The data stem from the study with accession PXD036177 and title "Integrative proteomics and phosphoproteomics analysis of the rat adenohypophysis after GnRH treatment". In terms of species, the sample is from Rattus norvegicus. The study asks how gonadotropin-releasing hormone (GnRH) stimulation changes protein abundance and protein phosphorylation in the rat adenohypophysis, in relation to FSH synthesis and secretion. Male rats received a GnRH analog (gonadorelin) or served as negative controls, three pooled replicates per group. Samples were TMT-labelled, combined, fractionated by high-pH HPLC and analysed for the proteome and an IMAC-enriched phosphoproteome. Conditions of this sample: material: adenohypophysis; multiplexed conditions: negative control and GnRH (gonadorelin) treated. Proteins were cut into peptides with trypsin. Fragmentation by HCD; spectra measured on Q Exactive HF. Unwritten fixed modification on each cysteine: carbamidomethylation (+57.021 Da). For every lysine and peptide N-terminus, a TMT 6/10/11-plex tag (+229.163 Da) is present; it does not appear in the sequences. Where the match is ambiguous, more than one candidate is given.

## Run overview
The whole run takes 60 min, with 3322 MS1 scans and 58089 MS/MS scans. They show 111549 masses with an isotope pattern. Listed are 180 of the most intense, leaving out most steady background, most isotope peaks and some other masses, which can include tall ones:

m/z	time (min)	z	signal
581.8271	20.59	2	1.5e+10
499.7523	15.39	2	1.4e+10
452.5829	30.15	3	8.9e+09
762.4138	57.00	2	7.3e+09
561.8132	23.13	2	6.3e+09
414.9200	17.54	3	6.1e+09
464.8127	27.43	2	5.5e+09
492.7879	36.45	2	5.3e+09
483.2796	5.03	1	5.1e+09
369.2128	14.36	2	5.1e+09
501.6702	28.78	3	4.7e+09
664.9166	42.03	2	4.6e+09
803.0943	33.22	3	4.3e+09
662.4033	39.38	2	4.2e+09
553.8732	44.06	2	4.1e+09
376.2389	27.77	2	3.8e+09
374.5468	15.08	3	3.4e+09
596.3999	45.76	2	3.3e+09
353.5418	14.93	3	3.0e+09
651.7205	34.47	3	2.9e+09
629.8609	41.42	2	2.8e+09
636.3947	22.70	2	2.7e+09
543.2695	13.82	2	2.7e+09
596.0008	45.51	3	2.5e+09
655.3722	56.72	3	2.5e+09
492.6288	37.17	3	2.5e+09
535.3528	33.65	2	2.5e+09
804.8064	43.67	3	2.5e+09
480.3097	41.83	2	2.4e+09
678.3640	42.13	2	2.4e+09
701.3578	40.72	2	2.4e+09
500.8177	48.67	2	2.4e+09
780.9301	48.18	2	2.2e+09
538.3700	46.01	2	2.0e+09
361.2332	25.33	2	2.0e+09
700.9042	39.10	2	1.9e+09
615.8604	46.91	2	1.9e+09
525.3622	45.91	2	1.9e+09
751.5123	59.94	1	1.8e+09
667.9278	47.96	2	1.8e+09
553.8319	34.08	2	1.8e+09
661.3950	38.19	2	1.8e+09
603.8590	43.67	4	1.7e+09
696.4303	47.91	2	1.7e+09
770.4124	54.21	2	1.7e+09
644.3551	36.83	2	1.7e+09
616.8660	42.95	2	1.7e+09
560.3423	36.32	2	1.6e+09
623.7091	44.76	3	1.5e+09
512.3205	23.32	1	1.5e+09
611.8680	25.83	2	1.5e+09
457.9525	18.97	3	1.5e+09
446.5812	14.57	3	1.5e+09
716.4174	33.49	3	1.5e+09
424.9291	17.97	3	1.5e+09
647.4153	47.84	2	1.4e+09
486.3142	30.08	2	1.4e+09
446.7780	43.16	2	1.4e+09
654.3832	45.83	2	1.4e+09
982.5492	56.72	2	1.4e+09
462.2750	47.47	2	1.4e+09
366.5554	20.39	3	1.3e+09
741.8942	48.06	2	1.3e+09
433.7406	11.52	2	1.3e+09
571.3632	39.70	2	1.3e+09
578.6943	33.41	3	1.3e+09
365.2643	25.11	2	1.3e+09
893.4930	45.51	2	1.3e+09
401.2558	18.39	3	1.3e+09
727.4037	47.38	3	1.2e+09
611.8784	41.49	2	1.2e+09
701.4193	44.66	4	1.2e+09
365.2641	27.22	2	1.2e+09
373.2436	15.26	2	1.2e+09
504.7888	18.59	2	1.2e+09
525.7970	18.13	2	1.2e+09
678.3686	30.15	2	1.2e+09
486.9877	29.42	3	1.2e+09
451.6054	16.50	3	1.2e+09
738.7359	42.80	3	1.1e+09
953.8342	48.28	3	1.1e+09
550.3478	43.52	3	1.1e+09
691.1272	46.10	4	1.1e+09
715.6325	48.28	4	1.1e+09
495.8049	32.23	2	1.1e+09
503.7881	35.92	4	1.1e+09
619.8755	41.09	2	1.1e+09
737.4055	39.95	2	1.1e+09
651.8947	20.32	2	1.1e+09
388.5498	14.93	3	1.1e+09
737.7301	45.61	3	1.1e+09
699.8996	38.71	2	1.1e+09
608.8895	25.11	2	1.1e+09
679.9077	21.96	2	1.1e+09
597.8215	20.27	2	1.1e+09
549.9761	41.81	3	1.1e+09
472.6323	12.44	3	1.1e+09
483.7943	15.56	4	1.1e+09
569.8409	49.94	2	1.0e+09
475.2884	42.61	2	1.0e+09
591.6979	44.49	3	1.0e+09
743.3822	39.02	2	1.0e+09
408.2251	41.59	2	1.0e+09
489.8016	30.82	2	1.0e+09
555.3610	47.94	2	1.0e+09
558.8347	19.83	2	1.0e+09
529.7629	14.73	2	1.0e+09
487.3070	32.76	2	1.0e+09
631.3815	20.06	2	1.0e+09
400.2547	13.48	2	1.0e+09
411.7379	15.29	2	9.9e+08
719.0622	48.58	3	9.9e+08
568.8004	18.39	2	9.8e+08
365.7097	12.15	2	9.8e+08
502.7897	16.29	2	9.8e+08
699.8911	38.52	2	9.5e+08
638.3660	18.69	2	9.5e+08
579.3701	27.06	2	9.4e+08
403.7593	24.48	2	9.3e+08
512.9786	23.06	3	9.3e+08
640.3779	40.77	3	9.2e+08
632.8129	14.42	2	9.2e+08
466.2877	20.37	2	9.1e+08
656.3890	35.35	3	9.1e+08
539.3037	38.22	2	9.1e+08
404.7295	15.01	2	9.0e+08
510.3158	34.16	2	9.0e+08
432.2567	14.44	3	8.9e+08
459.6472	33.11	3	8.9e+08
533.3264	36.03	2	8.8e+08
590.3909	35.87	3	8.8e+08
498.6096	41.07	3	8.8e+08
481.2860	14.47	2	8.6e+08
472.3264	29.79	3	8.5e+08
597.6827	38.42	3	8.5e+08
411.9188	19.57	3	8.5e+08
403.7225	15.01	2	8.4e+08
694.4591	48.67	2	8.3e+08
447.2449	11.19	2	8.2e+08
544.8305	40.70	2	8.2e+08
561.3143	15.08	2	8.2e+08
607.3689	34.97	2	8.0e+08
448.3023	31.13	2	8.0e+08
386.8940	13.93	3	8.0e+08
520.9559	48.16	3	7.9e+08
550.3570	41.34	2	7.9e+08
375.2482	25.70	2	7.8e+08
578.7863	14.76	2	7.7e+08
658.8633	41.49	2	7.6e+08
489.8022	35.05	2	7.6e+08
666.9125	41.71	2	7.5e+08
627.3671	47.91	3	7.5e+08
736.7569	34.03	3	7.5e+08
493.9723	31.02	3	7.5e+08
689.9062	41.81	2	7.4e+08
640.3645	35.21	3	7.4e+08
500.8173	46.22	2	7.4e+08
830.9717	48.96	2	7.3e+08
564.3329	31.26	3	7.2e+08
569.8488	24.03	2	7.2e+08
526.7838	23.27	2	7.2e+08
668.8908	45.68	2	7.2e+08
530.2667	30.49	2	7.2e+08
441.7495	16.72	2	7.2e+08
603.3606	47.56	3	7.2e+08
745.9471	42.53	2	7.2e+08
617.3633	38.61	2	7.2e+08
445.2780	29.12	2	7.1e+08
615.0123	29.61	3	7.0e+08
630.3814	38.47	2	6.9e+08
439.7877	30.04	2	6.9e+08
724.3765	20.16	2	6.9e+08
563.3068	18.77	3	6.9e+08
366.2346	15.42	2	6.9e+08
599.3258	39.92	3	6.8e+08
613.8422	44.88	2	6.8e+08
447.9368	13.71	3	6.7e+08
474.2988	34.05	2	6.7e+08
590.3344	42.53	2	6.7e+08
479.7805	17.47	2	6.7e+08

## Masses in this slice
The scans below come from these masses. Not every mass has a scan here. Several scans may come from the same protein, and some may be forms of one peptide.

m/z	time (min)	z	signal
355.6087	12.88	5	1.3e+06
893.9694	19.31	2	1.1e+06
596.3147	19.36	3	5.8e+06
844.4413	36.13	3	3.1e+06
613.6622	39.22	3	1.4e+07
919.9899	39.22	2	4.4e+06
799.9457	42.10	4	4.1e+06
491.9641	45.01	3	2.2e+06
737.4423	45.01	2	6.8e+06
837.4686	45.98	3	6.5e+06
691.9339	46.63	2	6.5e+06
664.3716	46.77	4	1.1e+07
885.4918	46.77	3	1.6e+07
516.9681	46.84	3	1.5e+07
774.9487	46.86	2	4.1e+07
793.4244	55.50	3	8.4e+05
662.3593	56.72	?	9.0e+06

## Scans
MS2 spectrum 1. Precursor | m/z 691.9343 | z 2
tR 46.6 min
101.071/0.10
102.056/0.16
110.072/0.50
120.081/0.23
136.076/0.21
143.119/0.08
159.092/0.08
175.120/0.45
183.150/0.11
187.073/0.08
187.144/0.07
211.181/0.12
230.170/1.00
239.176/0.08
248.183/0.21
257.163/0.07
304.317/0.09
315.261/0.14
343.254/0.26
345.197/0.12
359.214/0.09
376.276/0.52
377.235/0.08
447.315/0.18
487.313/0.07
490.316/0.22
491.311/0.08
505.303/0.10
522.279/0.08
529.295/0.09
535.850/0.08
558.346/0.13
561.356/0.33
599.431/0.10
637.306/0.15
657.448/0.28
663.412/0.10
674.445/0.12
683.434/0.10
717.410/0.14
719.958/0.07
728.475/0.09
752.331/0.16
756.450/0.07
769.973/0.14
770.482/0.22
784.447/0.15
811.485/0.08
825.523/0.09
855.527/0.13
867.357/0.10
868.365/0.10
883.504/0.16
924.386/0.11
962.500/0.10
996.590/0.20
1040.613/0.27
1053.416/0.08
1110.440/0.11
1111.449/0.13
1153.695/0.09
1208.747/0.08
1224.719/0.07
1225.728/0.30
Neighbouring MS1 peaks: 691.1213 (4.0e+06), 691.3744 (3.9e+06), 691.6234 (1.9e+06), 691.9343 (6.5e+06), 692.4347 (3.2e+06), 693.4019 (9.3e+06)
Matched peaks: y1 +R = 175.120 | y5 = 599.431 | y6 +E = 728.475 | y7 +P = 825.523 | y10 +GSA = 1040.613 | b1 +L = 343.254 | b3 +GS = 487.313 | b4 +A = 558.346 | b6 +PE = 784.447 | b7 +V = 883.504 | b8 +L = 996.590 | b10 +LV = 1208.747 | y2-NH3 = 257.163 | a1 = 315.261 | a6 = 756.450 | immonium E = 102.056 | tag ion = 230.170
Potential peptides:
1. LGSAPEVLLVR 0.99

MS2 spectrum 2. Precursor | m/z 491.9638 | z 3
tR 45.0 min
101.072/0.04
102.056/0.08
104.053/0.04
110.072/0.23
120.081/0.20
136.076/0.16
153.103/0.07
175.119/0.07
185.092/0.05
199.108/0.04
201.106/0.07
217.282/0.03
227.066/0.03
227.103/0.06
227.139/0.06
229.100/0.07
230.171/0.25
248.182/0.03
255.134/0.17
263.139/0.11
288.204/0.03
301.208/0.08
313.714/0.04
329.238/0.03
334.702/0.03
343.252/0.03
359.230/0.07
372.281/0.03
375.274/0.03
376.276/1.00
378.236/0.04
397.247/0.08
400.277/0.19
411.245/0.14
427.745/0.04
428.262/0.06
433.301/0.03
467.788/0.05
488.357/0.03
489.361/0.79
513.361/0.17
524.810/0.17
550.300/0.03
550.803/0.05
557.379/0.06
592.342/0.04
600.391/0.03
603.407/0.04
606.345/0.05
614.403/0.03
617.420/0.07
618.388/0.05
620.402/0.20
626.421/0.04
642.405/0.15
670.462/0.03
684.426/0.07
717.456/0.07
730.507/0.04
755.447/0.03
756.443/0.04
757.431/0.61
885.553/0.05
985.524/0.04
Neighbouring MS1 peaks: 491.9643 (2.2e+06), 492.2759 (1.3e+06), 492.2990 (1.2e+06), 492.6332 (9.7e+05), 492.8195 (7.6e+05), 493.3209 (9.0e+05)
Matched peaks: y1 +K = 376.276 | y2 +L = 489.361 | y3 +M = 620.402 | y4 +P = 717.456 | y4++ = 359.230 | b1 +A = 301.208 | b2 +V = 400.277 | b3 +L = 513.361 | b4 +E = 642.405 | b5 +D = 757.431 | b7 +PM = 985.524 | a2 = 372.281 | int. PM-CO = 201.106 | int. PM = 229.100 | immonium E = 102.056 | immonium M = 104.053 | tag ion = 230.171
Potential peptides:
1. AVLEDPMLK 0.99

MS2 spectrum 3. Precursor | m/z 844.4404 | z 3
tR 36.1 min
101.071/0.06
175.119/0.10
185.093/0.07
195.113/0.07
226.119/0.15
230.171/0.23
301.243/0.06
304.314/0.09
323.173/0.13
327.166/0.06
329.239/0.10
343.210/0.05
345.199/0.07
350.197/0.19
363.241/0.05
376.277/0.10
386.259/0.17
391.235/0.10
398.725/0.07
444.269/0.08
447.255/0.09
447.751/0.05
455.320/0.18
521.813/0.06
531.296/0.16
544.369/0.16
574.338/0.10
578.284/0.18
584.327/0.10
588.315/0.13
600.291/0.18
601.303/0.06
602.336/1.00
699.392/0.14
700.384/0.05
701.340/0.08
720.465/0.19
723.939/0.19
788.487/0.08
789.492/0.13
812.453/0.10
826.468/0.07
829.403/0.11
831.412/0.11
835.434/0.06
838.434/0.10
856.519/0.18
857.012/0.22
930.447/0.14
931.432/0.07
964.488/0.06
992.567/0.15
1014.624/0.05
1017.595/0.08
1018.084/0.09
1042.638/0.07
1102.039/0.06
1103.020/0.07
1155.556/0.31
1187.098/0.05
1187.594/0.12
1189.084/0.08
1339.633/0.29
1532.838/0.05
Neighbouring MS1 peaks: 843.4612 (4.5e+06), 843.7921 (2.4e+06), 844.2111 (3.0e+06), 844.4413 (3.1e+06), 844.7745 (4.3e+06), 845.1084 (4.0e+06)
Matched peaks: y1 +K = 376.277 | y3 +PA = 544.369 | y5 +PF = 788.487 | y19++ = 1102.039 | b1 +V = 329.239 | a1 = 301.243 | p-H2O+++ = 838.434 | immonium Q = 101.071 | tag ion = 230.171
Potential peptides:
1. VTGGQTTQVETSSESPFPAK and a sodium ion in place of a proton (+21.982 Da), position not fixed by the fragments 0.40

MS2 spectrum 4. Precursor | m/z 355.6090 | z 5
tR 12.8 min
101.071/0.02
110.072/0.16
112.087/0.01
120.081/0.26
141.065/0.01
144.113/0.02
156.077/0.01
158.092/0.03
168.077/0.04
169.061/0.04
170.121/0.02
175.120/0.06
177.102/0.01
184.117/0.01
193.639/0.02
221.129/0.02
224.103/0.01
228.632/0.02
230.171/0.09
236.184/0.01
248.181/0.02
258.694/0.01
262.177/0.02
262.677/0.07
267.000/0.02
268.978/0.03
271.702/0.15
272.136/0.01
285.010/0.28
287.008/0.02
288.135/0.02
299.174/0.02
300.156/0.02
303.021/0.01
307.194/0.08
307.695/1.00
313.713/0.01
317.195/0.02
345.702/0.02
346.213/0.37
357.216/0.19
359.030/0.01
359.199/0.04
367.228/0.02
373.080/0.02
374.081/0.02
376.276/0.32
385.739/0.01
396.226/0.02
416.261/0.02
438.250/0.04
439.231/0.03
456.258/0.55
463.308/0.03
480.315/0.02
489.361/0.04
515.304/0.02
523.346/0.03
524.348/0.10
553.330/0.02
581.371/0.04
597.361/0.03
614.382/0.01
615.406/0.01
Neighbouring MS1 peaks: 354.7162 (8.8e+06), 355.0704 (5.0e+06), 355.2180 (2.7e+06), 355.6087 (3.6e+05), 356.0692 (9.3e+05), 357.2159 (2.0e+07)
Matched peaks: y1 +K = 376.276 | y2 +L = 489.361 | y3++ +H = 313.713 | y5++ +SG = 385.739 | b1 +H = 367.228 | b1++ = 184.117 | b3 +SV = 553.330 | b4++ +H = 345.702 | immonium H = 110.072 | tag ion = 230.171
Potential peptides:
1. HSVHSNLSGHLK 0.90

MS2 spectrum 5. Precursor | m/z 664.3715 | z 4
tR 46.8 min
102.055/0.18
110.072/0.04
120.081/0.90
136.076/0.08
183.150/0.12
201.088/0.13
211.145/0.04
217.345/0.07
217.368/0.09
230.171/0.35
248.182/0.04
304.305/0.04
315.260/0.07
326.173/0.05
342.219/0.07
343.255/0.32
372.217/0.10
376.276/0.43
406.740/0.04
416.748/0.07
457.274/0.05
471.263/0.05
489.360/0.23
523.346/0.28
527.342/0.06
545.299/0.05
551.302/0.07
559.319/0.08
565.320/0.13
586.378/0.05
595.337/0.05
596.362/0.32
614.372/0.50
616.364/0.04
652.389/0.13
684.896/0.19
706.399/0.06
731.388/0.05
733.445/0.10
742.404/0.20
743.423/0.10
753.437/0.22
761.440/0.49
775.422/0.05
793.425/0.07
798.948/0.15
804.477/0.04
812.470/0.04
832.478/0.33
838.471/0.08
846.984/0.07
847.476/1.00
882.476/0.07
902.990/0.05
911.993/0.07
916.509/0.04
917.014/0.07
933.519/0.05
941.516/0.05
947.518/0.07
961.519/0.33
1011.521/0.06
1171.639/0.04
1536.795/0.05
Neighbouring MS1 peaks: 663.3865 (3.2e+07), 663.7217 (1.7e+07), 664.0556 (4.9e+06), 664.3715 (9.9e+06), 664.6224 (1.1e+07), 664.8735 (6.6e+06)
Matched peaks: y1 +K = 376.276 | y2 +F = 523.346 | y3 +E = 652.389 | y4 +T = 753.437 | y5 +E = 882.476 | y6 +E = 1011.521 | y7++ +K = 684.896 | y8++ +D = 742.404 | y9++ +L = 798.948 | y10++ +P = 847.476 | y10+++ = 565.320 | y11++ +E = 911.993 | y12++ +A = 947.518 | b1 +L = 343.255 | b3 +PS = 527.342 | b4 +S = 614.372 | b5 +F = 761.440 | b6 +A = 832.478 | b7 +E = 961.519 | y10-H2O++ = 838.471 | y11-H2O++ = 902.990 | b4-H2O = 596.362 | b5-H2O = 743.423 | a1 = 315.260 | a4 = 586.378 | a5 = 733.445 | a7 = 933.519 | int. PL-CO = 183.150 | int. AE = 201.088 | int. PL = 211.145 | int. PLD = 326.173 | int. PLDKE = 812.470 | int. PLDKEE = 941.516 | immonium E = 102.055 | immonium F = 120.081 | tag ion = 230.171
Potential peptides:
1. LPSSFAEPLDKEETEFK 0.99

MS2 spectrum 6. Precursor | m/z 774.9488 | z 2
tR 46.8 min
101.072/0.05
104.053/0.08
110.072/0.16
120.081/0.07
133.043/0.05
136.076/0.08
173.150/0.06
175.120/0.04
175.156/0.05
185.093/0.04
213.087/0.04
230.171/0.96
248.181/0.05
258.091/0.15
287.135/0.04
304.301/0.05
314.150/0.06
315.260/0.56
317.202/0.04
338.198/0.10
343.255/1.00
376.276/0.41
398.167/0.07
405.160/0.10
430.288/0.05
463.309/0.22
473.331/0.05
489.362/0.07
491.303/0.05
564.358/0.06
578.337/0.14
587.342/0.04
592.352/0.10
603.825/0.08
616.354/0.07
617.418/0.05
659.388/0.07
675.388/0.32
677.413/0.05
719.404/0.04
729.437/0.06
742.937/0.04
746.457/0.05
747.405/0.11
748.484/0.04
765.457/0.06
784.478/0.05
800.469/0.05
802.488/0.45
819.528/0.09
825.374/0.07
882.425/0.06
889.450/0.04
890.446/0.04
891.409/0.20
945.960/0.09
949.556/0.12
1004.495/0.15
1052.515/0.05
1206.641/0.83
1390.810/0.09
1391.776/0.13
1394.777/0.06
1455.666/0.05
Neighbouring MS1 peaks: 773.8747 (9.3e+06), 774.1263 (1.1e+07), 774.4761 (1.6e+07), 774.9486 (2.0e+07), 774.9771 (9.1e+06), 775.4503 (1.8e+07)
Matched peaks: y1 +K = 376.276 | y2 +S = 463.309 | y3 +E = 592.352 | y5 +PI = 802.488 | y6 +F = 949.556 | y8 +PC = 1206.641 | y8++ = 603.825 | b1 +I = 343.255 | b4 +PCF = 747.405 | y5-H2O = 784.478 | a1 = 315.260 | int. PC = 258.091 | int. PCF = 405.160 | immonium F = 120.081 | immonium C(cam) = 133.043 | tag ion = 230.171
Potential peptides:
1. IPCFPIESK 0.99
Probable second peptide in the scan: SLGEIAALTSK/2 at m/z 774.48, with b2 = 430.288 | y3 = 564.358 | b4 = 616.354 | b5 = 729.437 | b6 = 800.469

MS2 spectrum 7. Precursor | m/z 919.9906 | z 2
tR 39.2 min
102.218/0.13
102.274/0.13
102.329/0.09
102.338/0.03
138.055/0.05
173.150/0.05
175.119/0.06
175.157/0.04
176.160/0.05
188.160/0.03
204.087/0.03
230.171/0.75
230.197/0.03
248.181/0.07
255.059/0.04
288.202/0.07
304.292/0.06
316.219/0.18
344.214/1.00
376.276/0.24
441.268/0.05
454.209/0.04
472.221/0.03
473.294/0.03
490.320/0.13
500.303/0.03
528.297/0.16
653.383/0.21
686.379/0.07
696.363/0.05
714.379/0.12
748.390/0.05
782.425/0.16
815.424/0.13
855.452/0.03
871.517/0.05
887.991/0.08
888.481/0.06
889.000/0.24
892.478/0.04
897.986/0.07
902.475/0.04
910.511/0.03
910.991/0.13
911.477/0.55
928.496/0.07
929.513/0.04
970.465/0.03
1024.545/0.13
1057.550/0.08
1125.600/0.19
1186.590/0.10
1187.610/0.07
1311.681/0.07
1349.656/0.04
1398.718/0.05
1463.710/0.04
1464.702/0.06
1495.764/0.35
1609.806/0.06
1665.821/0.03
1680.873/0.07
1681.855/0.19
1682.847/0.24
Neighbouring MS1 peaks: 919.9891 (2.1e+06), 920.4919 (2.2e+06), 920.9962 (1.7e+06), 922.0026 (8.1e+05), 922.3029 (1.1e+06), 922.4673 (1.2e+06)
Matched peaks: y1 +K = 376.276 | y2 +N = 490.320 | y3 +Y = 653.383 | y4 +E = 782.425 | y5 +E = 911.477 | y6 +I = 1024.545 | y7 +T = 1125.600 | y8 +W = 1311.681 | y9 +S = 1398.718 | y10 +P = 1495.764 | y10++ = 748.390 | b1 +N = 344.214 | b2 +P = 441.268 | b3 +S = 528.297 | b4 +W = 714.379 | b5 +T = 815.424 | b6 +I = 928.496 | b7 +E = 1057.550 | b8 +E = 1186.590 | b9 +Y = 1349.656 | b10 +N = 1463.710 | y2-NH3 = 473.294 | b4-H2O = 696.363 | b6-H2O = 910.511 | a1 = 316.219 | a3 = 500.303 | a4 = 686.379 | p-H2O++ = 910.991 | int. PSWT = 472.221 | tag ion = 230.171 | b10 isotope = 1464.702
Potential peptides:
1. NPSWTIEEYNK 0.99

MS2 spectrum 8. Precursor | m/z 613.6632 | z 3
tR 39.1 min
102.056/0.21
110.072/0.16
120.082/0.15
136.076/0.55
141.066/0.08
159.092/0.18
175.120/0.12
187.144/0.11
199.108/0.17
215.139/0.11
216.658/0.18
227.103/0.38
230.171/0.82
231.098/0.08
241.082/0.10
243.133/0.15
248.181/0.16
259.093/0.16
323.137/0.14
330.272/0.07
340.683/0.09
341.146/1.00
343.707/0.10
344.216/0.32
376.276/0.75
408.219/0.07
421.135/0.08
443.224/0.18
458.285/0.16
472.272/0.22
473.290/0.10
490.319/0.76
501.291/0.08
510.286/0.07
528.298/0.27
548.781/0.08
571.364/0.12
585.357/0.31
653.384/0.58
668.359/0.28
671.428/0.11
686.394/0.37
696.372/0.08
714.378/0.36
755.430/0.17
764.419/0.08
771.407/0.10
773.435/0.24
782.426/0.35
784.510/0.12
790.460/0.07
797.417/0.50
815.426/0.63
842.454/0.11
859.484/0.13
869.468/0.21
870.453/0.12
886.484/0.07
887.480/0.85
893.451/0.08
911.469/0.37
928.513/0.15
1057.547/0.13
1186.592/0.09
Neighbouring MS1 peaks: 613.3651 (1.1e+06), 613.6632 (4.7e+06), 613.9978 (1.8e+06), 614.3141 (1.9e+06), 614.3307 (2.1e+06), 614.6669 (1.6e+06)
The same neutral mass as scan 7, in a different charge state and at about the same time. Recurring here: that scan's b6, b7, b8, y1, y2, y3, y4 and y5.
Matched peaks: y1 +K = 376.276 | y2 +N = 490.319 | y3 +Y = 653.384 | y4 +E = 782.426 | y5 +E = 911.469 | b1 +N = 344.216 | b3 +PS = 528.298 | b4 +W = 714.378 | b5 +T = 815.426 | b6 +I = 928.513 | b7 +E = 1057.547 | b8 +E = 1186.592 | y2-NH3 = 473.290 | y4-H2O = 764.419 | y5-H2O = 893.451 | b3-H2O = 510.286 | b4-H2O = 696.372 | b5-H2O = 797.417 | int. TI-CO = 187.144 | int. TI = 215.139 | int. EE-CO = 231.098 | int. EE-H2O = 241.082 | int. IE = 243.133 | int. EE = 259.093 | immonium E = 102.056 | immonium Y = 136.076 | immonium W = 159.092 | tag ion = 230.171
Potential peptides:
1. NPSWTIEEYNK 0.99

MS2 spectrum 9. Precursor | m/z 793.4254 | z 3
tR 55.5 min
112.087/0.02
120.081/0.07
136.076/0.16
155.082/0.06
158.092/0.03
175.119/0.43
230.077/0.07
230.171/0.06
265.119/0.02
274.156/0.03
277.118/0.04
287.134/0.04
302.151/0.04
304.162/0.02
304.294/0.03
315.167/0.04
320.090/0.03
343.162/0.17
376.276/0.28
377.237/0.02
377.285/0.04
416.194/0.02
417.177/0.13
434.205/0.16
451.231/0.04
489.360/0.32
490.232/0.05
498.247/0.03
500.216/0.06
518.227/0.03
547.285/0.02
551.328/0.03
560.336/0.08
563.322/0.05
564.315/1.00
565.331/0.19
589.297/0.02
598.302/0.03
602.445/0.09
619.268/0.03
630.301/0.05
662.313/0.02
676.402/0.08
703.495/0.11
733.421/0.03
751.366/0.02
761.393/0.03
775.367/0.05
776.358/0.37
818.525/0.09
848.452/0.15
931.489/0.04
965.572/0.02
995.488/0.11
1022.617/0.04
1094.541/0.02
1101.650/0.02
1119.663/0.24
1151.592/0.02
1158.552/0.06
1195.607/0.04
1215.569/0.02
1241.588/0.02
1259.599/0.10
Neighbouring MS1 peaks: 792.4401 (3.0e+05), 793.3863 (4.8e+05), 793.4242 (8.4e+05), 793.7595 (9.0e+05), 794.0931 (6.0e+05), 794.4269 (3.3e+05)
Matched peaks: y1 +K = 376.276 | y2 +L = 489.360 | y3 +L = 602.445 | y4 +T = 703.495 | y5 +D = 818.525 | y7 +GF = 1022.617 | y8 +P = 1119.663 | y8++ = 560.336 | b1 +F = 377.237 | b2 +W = 563.322 | b3 +L = 676.402 | b4 +G = 733.421 | b5 +D = 848.452 | b6 +M[Oxidation] = 995.488 | b7 +Y = 1158.552 | b8 +T = 1259.599 | y8-H2O = 1101.650 | y8-H2O++ = 551.328 | b6-CH4SO = 931.489 | b8-CH4SO = 1195.607 | b8-H2O = 1241.588 | int. PGF = 302.151 | int. GDM[Oxidation] = 320.090 | int. PGFD = 417.177 | int. PGFDT = 518.227 | immonium F = 120.081 | immonium Y = 136.076 | tag ion = 230.171
Potential peptides:
1. FWLGDM[Oxidation]YTPGFDTLLK 0.99

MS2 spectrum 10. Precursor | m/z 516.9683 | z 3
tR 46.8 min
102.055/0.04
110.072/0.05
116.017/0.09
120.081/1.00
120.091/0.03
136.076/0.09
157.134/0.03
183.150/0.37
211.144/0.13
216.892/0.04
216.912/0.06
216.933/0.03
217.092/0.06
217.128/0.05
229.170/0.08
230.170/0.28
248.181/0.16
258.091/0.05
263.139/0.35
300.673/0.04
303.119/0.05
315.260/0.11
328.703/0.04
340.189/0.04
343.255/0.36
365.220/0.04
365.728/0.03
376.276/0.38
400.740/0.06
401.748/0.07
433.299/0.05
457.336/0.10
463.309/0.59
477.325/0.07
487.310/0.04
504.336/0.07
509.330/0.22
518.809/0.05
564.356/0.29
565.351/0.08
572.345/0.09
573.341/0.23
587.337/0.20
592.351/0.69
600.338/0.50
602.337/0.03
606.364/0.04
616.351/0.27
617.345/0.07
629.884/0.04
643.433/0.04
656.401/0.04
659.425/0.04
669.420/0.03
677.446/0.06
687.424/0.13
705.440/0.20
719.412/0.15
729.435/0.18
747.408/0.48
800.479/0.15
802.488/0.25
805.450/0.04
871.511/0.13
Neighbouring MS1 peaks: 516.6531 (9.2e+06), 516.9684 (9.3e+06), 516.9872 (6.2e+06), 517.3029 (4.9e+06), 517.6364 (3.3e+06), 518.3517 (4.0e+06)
The same neutral mass as scan 6, at another charge and at about the same time. The peaks in common include that scan's b1, b4, y1, y2, y3 and y5.
Matched peaks: y1 +K = 376.276 | y2 +S = 463.309 | y3 +E = 592.351 | y4 +I = 705.440 | y5 +P = 802.488 | y5++ = 401.748 | b1 +I = 343.255 | b3 +PC = 600.338 | b4 +F = 747.408 | y4-H2O = 687.424 | a1 = 315.260 | a3 = 572.345 | a4 = 719.412 | int. PI-CO = 183.150 | int. PI = 211.144 | int. PC = 258.091 | int. PIE = 340.189 | immonium E = 102.055 | immonium F = 120.081 | tag ion = 230.170
Potential peptides:
1. IPCFPIESK 0.99
Probable second peptide in the scan: SLGEIAALTSK/3 at m/z 516.65, with b3 = 487.310 | y3 = 564.356 | b4 = 616.351 | b5 = 729.435 | b7 = 871.511

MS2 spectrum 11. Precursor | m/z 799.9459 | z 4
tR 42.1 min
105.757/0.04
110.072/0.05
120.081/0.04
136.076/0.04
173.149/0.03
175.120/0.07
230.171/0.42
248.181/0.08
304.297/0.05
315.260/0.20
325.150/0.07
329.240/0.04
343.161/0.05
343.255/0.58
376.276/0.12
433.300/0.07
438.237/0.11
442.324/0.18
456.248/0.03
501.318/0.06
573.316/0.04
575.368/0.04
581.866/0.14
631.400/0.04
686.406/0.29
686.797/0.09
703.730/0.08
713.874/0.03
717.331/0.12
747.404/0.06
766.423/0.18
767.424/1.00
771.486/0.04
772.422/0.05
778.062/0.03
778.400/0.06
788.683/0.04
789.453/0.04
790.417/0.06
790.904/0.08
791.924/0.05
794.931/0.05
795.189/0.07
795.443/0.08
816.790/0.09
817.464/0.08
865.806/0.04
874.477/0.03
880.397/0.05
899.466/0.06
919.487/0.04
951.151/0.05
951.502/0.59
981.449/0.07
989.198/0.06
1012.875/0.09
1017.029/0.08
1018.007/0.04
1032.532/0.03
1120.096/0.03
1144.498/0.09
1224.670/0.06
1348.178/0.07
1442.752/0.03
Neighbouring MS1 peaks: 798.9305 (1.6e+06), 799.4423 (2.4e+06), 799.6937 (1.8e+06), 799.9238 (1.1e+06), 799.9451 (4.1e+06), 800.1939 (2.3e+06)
Matched peaks: y1 +K = 376.276 | y3 +QA = 575.368 | y6++ +KTE = 581.866 | y12+++ = 703.730 | y15++ +PIE = 1224.670 | y15+++ = 816.790 | y16+++ +F = 865.806 | y18+++ +PC = 951.502 | b1 +I = 343.255 | b4 +PCF = 747.404 | b13++ = 1017.029 | y4-H2O = 686.406 | a1 = 315.260 | p-H2O++++ = 794.931 | p-NH3++++ = 795.189 | immonium F = 120.081 | tag ion = 230.171 | p-NH3++++ isotope = 795.443
Potential peptides:
1. IPCFPIESKEEEDKTEQAK picked at isotope +2 0.70

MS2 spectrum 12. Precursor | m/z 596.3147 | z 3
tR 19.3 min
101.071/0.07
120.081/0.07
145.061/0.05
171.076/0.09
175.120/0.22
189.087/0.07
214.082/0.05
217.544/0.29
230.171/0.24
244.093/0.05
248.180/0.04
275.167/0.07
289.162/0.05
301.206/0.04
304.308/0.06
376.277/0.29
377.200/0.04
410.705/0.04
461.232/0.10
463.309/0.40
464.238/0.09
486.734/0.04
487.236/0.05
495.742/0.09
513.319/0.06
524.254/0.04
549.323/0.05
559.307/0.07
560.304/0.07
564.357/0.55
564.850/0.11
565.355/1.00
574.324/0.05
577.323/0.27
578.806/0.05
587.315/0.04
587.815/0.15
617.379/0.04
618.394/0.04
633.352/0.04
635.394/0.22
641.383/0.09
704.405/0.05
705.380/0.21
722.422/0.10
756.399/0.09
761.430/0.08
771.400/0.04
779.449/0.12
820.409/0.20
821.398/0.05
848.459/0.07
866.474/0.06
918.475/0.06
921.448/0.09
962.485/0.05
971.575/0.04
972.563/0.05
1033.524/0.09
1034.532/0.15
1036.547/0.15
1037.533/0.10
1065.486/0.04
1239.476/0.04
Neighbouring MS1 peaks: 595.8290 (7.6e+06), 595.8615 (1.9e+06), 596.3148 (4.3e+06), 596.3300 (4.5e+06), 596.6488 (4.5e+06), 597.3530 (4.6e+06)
Matched peaks: y1 +K = 376.277 | y2 +S = 463.309 | y3 +T = 564.357 | y4 +A = 635.394 | y5 +S = 722.422 | y6 +G = 779.449 | y7 +S = 866.474 | b2 +M[Oxidation]S = 464.238 | b3 +L = 577.323 | b4 +Q = 705.380 | b5 +D = 820.409 | b6 +T = 921.448 | y4-H2O = 617.379 | y6-H2O = 761.430 | y7-H2O = 848.459 | b3-H2O = 559.307 | b4-CH4SO = 641.383 | a3 = 549.323 | int. SG = 145.061 | int. TS-H2O = 171.076 | int. TS = 189.087 | int. QD = 244.093 | immonium Q = 101.071 | tag ion = 230.171
Potential peptides:
1. M[Oxidation]SLQDTSGSATSK 0.99

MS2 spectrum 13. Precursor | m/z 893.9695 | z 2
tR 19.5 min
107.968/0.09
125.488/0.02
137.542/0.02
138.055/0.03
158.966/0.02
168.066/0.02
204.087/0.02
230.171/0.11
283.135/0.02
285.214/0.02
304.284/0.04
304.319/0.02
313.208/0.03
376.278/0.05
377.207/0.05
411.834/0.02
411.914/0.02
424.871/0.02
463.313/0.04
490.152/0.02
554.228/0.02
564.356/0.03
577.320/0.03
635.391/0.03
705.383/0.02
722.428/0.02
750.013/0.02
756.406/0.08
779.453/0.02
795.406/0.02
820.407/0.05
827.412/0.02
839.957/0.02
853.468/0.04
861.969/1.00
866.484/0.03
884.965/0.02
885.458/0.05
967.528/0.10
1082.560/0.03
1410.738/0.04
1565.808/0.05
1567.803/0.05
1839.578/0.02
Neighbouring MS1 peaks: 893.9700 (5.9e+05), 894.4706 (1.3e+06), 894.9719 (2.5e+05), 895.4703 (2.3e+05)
Same neutral mass as scan 12, in a different charge state and at about the same time. Recurring here: that scan's b5, y1, y2, y3, y4, y5, y6 and y7.
Matched peaks: y1 +K = 376.278 | y2 +S = 463.313 | y3 +T = 564.356 | y4 +A = 635.391 | y5 +S = 722.428 | y6 +G = 779.453 | y7 +S = 866.484 | y8 +T = 967.528 | y9 +D = 1082.560 | y12 +SLQ = 1410.738 | b1 +M[Oxidation] = 377.207 | b3 +SL = 577.320 | b4 +Q = 705.383 | b5 +D = 820.407 | p-CH4SO++ = 861.969 | p-H2O++ = 884.965 | p-NH3++ = 885.458 | tag ion = 230.171
Potential peptides:
1. M[Oxidation]SLQDTSGSATSK 0.99

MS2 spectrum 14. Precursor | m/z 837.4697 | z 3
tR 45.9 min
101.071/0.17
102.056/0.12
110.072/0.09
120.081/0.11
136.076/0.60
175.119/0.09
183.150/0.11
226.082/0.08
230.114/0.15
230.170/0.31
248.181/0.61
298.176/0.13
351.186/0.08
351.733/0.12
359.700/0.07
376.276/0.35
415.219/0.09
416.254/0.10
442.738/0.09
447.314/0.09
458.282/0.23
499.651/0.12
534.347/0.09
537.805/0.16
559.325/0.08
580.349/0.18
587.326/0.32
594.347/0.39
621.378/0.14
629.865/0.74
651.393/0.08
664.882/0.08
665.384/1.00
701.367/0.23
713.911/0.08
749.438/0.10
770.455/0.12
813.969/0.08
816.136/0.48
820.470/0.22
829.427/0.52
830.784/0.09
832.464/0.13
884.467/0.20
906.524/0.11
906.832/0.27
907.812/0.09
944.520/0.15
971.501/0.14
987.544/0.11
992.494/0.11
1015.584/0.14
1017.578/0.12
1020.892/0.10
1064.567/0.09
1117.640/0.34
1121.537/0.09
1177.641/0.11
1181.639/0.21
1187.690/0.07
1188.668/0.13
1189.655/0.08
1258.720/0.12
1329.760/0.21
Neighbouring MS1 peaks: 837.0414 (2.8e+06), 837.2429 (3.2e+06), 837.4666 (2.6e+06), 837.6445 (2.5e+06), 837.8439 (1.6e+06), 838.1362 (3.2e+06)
Matched peaks: y1 +R = 175.119 | y8 = 884.467 | y8++ = 442.738 | y9 +S = 971.501 | y11 +PI = 1181.639 | b2++ +KD = 351.733 | b3++ +E = 416.254 | b4 +W = 1017.578 | b5++ +G = 537.805 | b6 +L = 1187.690 | b6++ = 594.347 | b7 +A = 1258.720 | b7++ = 629.865 | b8 +A = 1329.760 | b8++ = 665.384 | b9++ +P = 713.911 | b10++ +I = 770.455 | b11++ +S = 813.969 | y8-CH4SO = 820.470 | y11-CH4SO = 1117.640 | p-CH4SO+++ = 816.136 | int. PIS = 298.176 | immonium E = 102.056 | tag ion = 230.170
Potential peptides:
1. KDEWGLAAPISPGPLTPM[Oxidation]R 0.99

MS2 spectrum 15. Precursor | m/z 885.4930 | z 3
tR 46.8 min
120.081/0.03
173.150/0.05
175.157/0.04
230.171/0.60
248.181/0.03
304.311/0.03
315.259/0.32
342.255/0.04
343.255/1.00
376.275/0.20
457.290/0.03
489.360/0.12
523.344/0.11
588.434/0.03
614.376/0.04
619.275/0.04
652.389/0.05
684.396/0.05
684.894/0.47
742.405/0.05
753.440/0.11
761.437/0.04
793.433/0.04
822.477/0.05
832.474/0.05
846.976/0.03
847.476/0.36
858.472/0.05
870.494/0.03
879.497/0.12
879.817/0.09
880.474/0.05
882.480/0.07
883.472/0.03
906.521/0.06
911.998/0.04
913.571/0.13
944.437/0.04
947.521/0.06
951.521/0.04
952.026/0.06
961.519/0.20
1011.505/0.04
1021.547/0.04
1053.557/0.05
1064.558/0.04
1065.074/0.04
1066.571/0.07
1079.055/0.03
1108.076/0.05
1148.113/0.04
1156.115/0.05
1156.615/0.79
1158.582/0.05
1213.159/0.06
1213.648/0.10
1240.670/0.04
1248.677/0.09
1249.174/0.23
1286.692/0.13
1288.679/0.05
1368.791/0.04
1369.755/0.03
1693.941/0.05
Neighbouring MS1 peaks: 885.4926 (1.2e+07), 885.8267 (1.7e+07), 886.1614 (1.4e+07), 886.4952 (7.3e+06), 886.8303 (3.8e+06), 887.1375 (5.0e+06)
Same neutral mass as scan 5, at another charge and at about the same time. Recurring here: that scan's y4, y5, y6, y7++, y8++, y10++, y11++ and y12++.
Matched peaks: y1 +K = 376.275 | y2 +F = 523.344 | y3 +E = 652.389 | y4 +T = 753.440 | y5 +E = 882.480 | y6 +E = 1011.505 | y7 +K = 1368.791 | y7++ = 684.894 | y8++ +D = 742.405 | y10 +PL = 1693.941 | y10++ = 847.476 | y11++ +E = 911.998 | y12++ +A = 947.521 | y14++ +SF = 1064.558 | y15++ +S = 1108.076 | y16++ +P = 1156.615 | b1 +L = 343.255 | b4 +PSS = 614.376 | b5 +F = 761.437 | b6 +A = 832.474 | b7 +E = 961.519 | b10 +PLD = 1286.692 | b11++ +K = 822.477 | b13++ +EE = 951.521 | b15++ +TE = 1066.571 | y16-NH3++ = 1148.113 | a1 = 315.259 | p-H2O+++ = 879.497 | p-NH3+++ = 879.817 | int. PSSFAE = 619.275 | immonium F = 120.081 | tag ion = 230.171 | b13++ isotope = 952.026
Potential peptides:
1. LPSSFAEPLDKEETEFK 0.99

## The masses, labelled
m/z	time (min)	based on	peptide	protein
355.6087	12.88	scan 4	HSVHSNLSGHLK	Minar2
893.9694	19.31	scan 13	M[Oxidation]SLQDTSGSATSK	Map2
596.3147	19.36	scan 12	M[Oxidation]SLQDTSGSATSK	Map2
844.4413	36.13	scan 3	VTGGQTTQVETSSESPFPAK with a sodium ion in place of a proton (+21.982 Da); the site is not settled (only a guess)	Map2, if the peptide is right
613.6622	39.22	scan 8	NPSWTIEEYNK	Minar2
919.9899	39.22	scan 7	NPSWTIEEYNK	Minar2
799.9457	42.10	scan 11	IPCFPIESKEEEDKTEQAK picked at isotope +2 (uncertain)	Map2, if the peptide is right
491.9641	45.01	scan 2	AVLEDPMLK	Pik3c3
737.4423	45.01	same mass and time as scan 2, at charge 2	AVLEDPMLK	Pik3c3
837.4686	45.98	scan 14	KDEWGLAAPISPGPLTPM[Oxidation]R	Map2
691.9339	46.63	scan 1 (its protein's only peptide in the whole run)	LGSAPEVLLVR	Trim3 (rests on one peptide)
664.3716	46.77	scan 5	LPSSFAEPLDKEETEFK	Map2
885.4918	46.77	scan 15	LPSSFAEPLDKEETEFK	Map2
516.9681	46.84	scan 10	IPCFPIESK	Map2
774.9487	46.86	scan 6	IPCFPIESK	Map2
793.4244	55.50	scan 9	FWLGDM[Oxidation]YTPGFDTLLK	Minar2
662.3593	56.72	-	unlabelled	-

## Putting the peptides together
- Scans 4, 7, 8 and 9: 3 peptides of Membrane integral NOTCH2 associated receptor 2 (Minar2, A0A0G2JZK9). These scans cover residues 158-180 and 188-203 of its 239 residues.
- Scans 5, 6, 10, 12, 13, 14 and 15: 4 peptides of Microtubule-associated protein 2 (Map2, P15146). These scans cover residues 167-183, 275-293, 352-364 and 759-767 of its 1861 residues. Scans 3 and 11 may belong here too.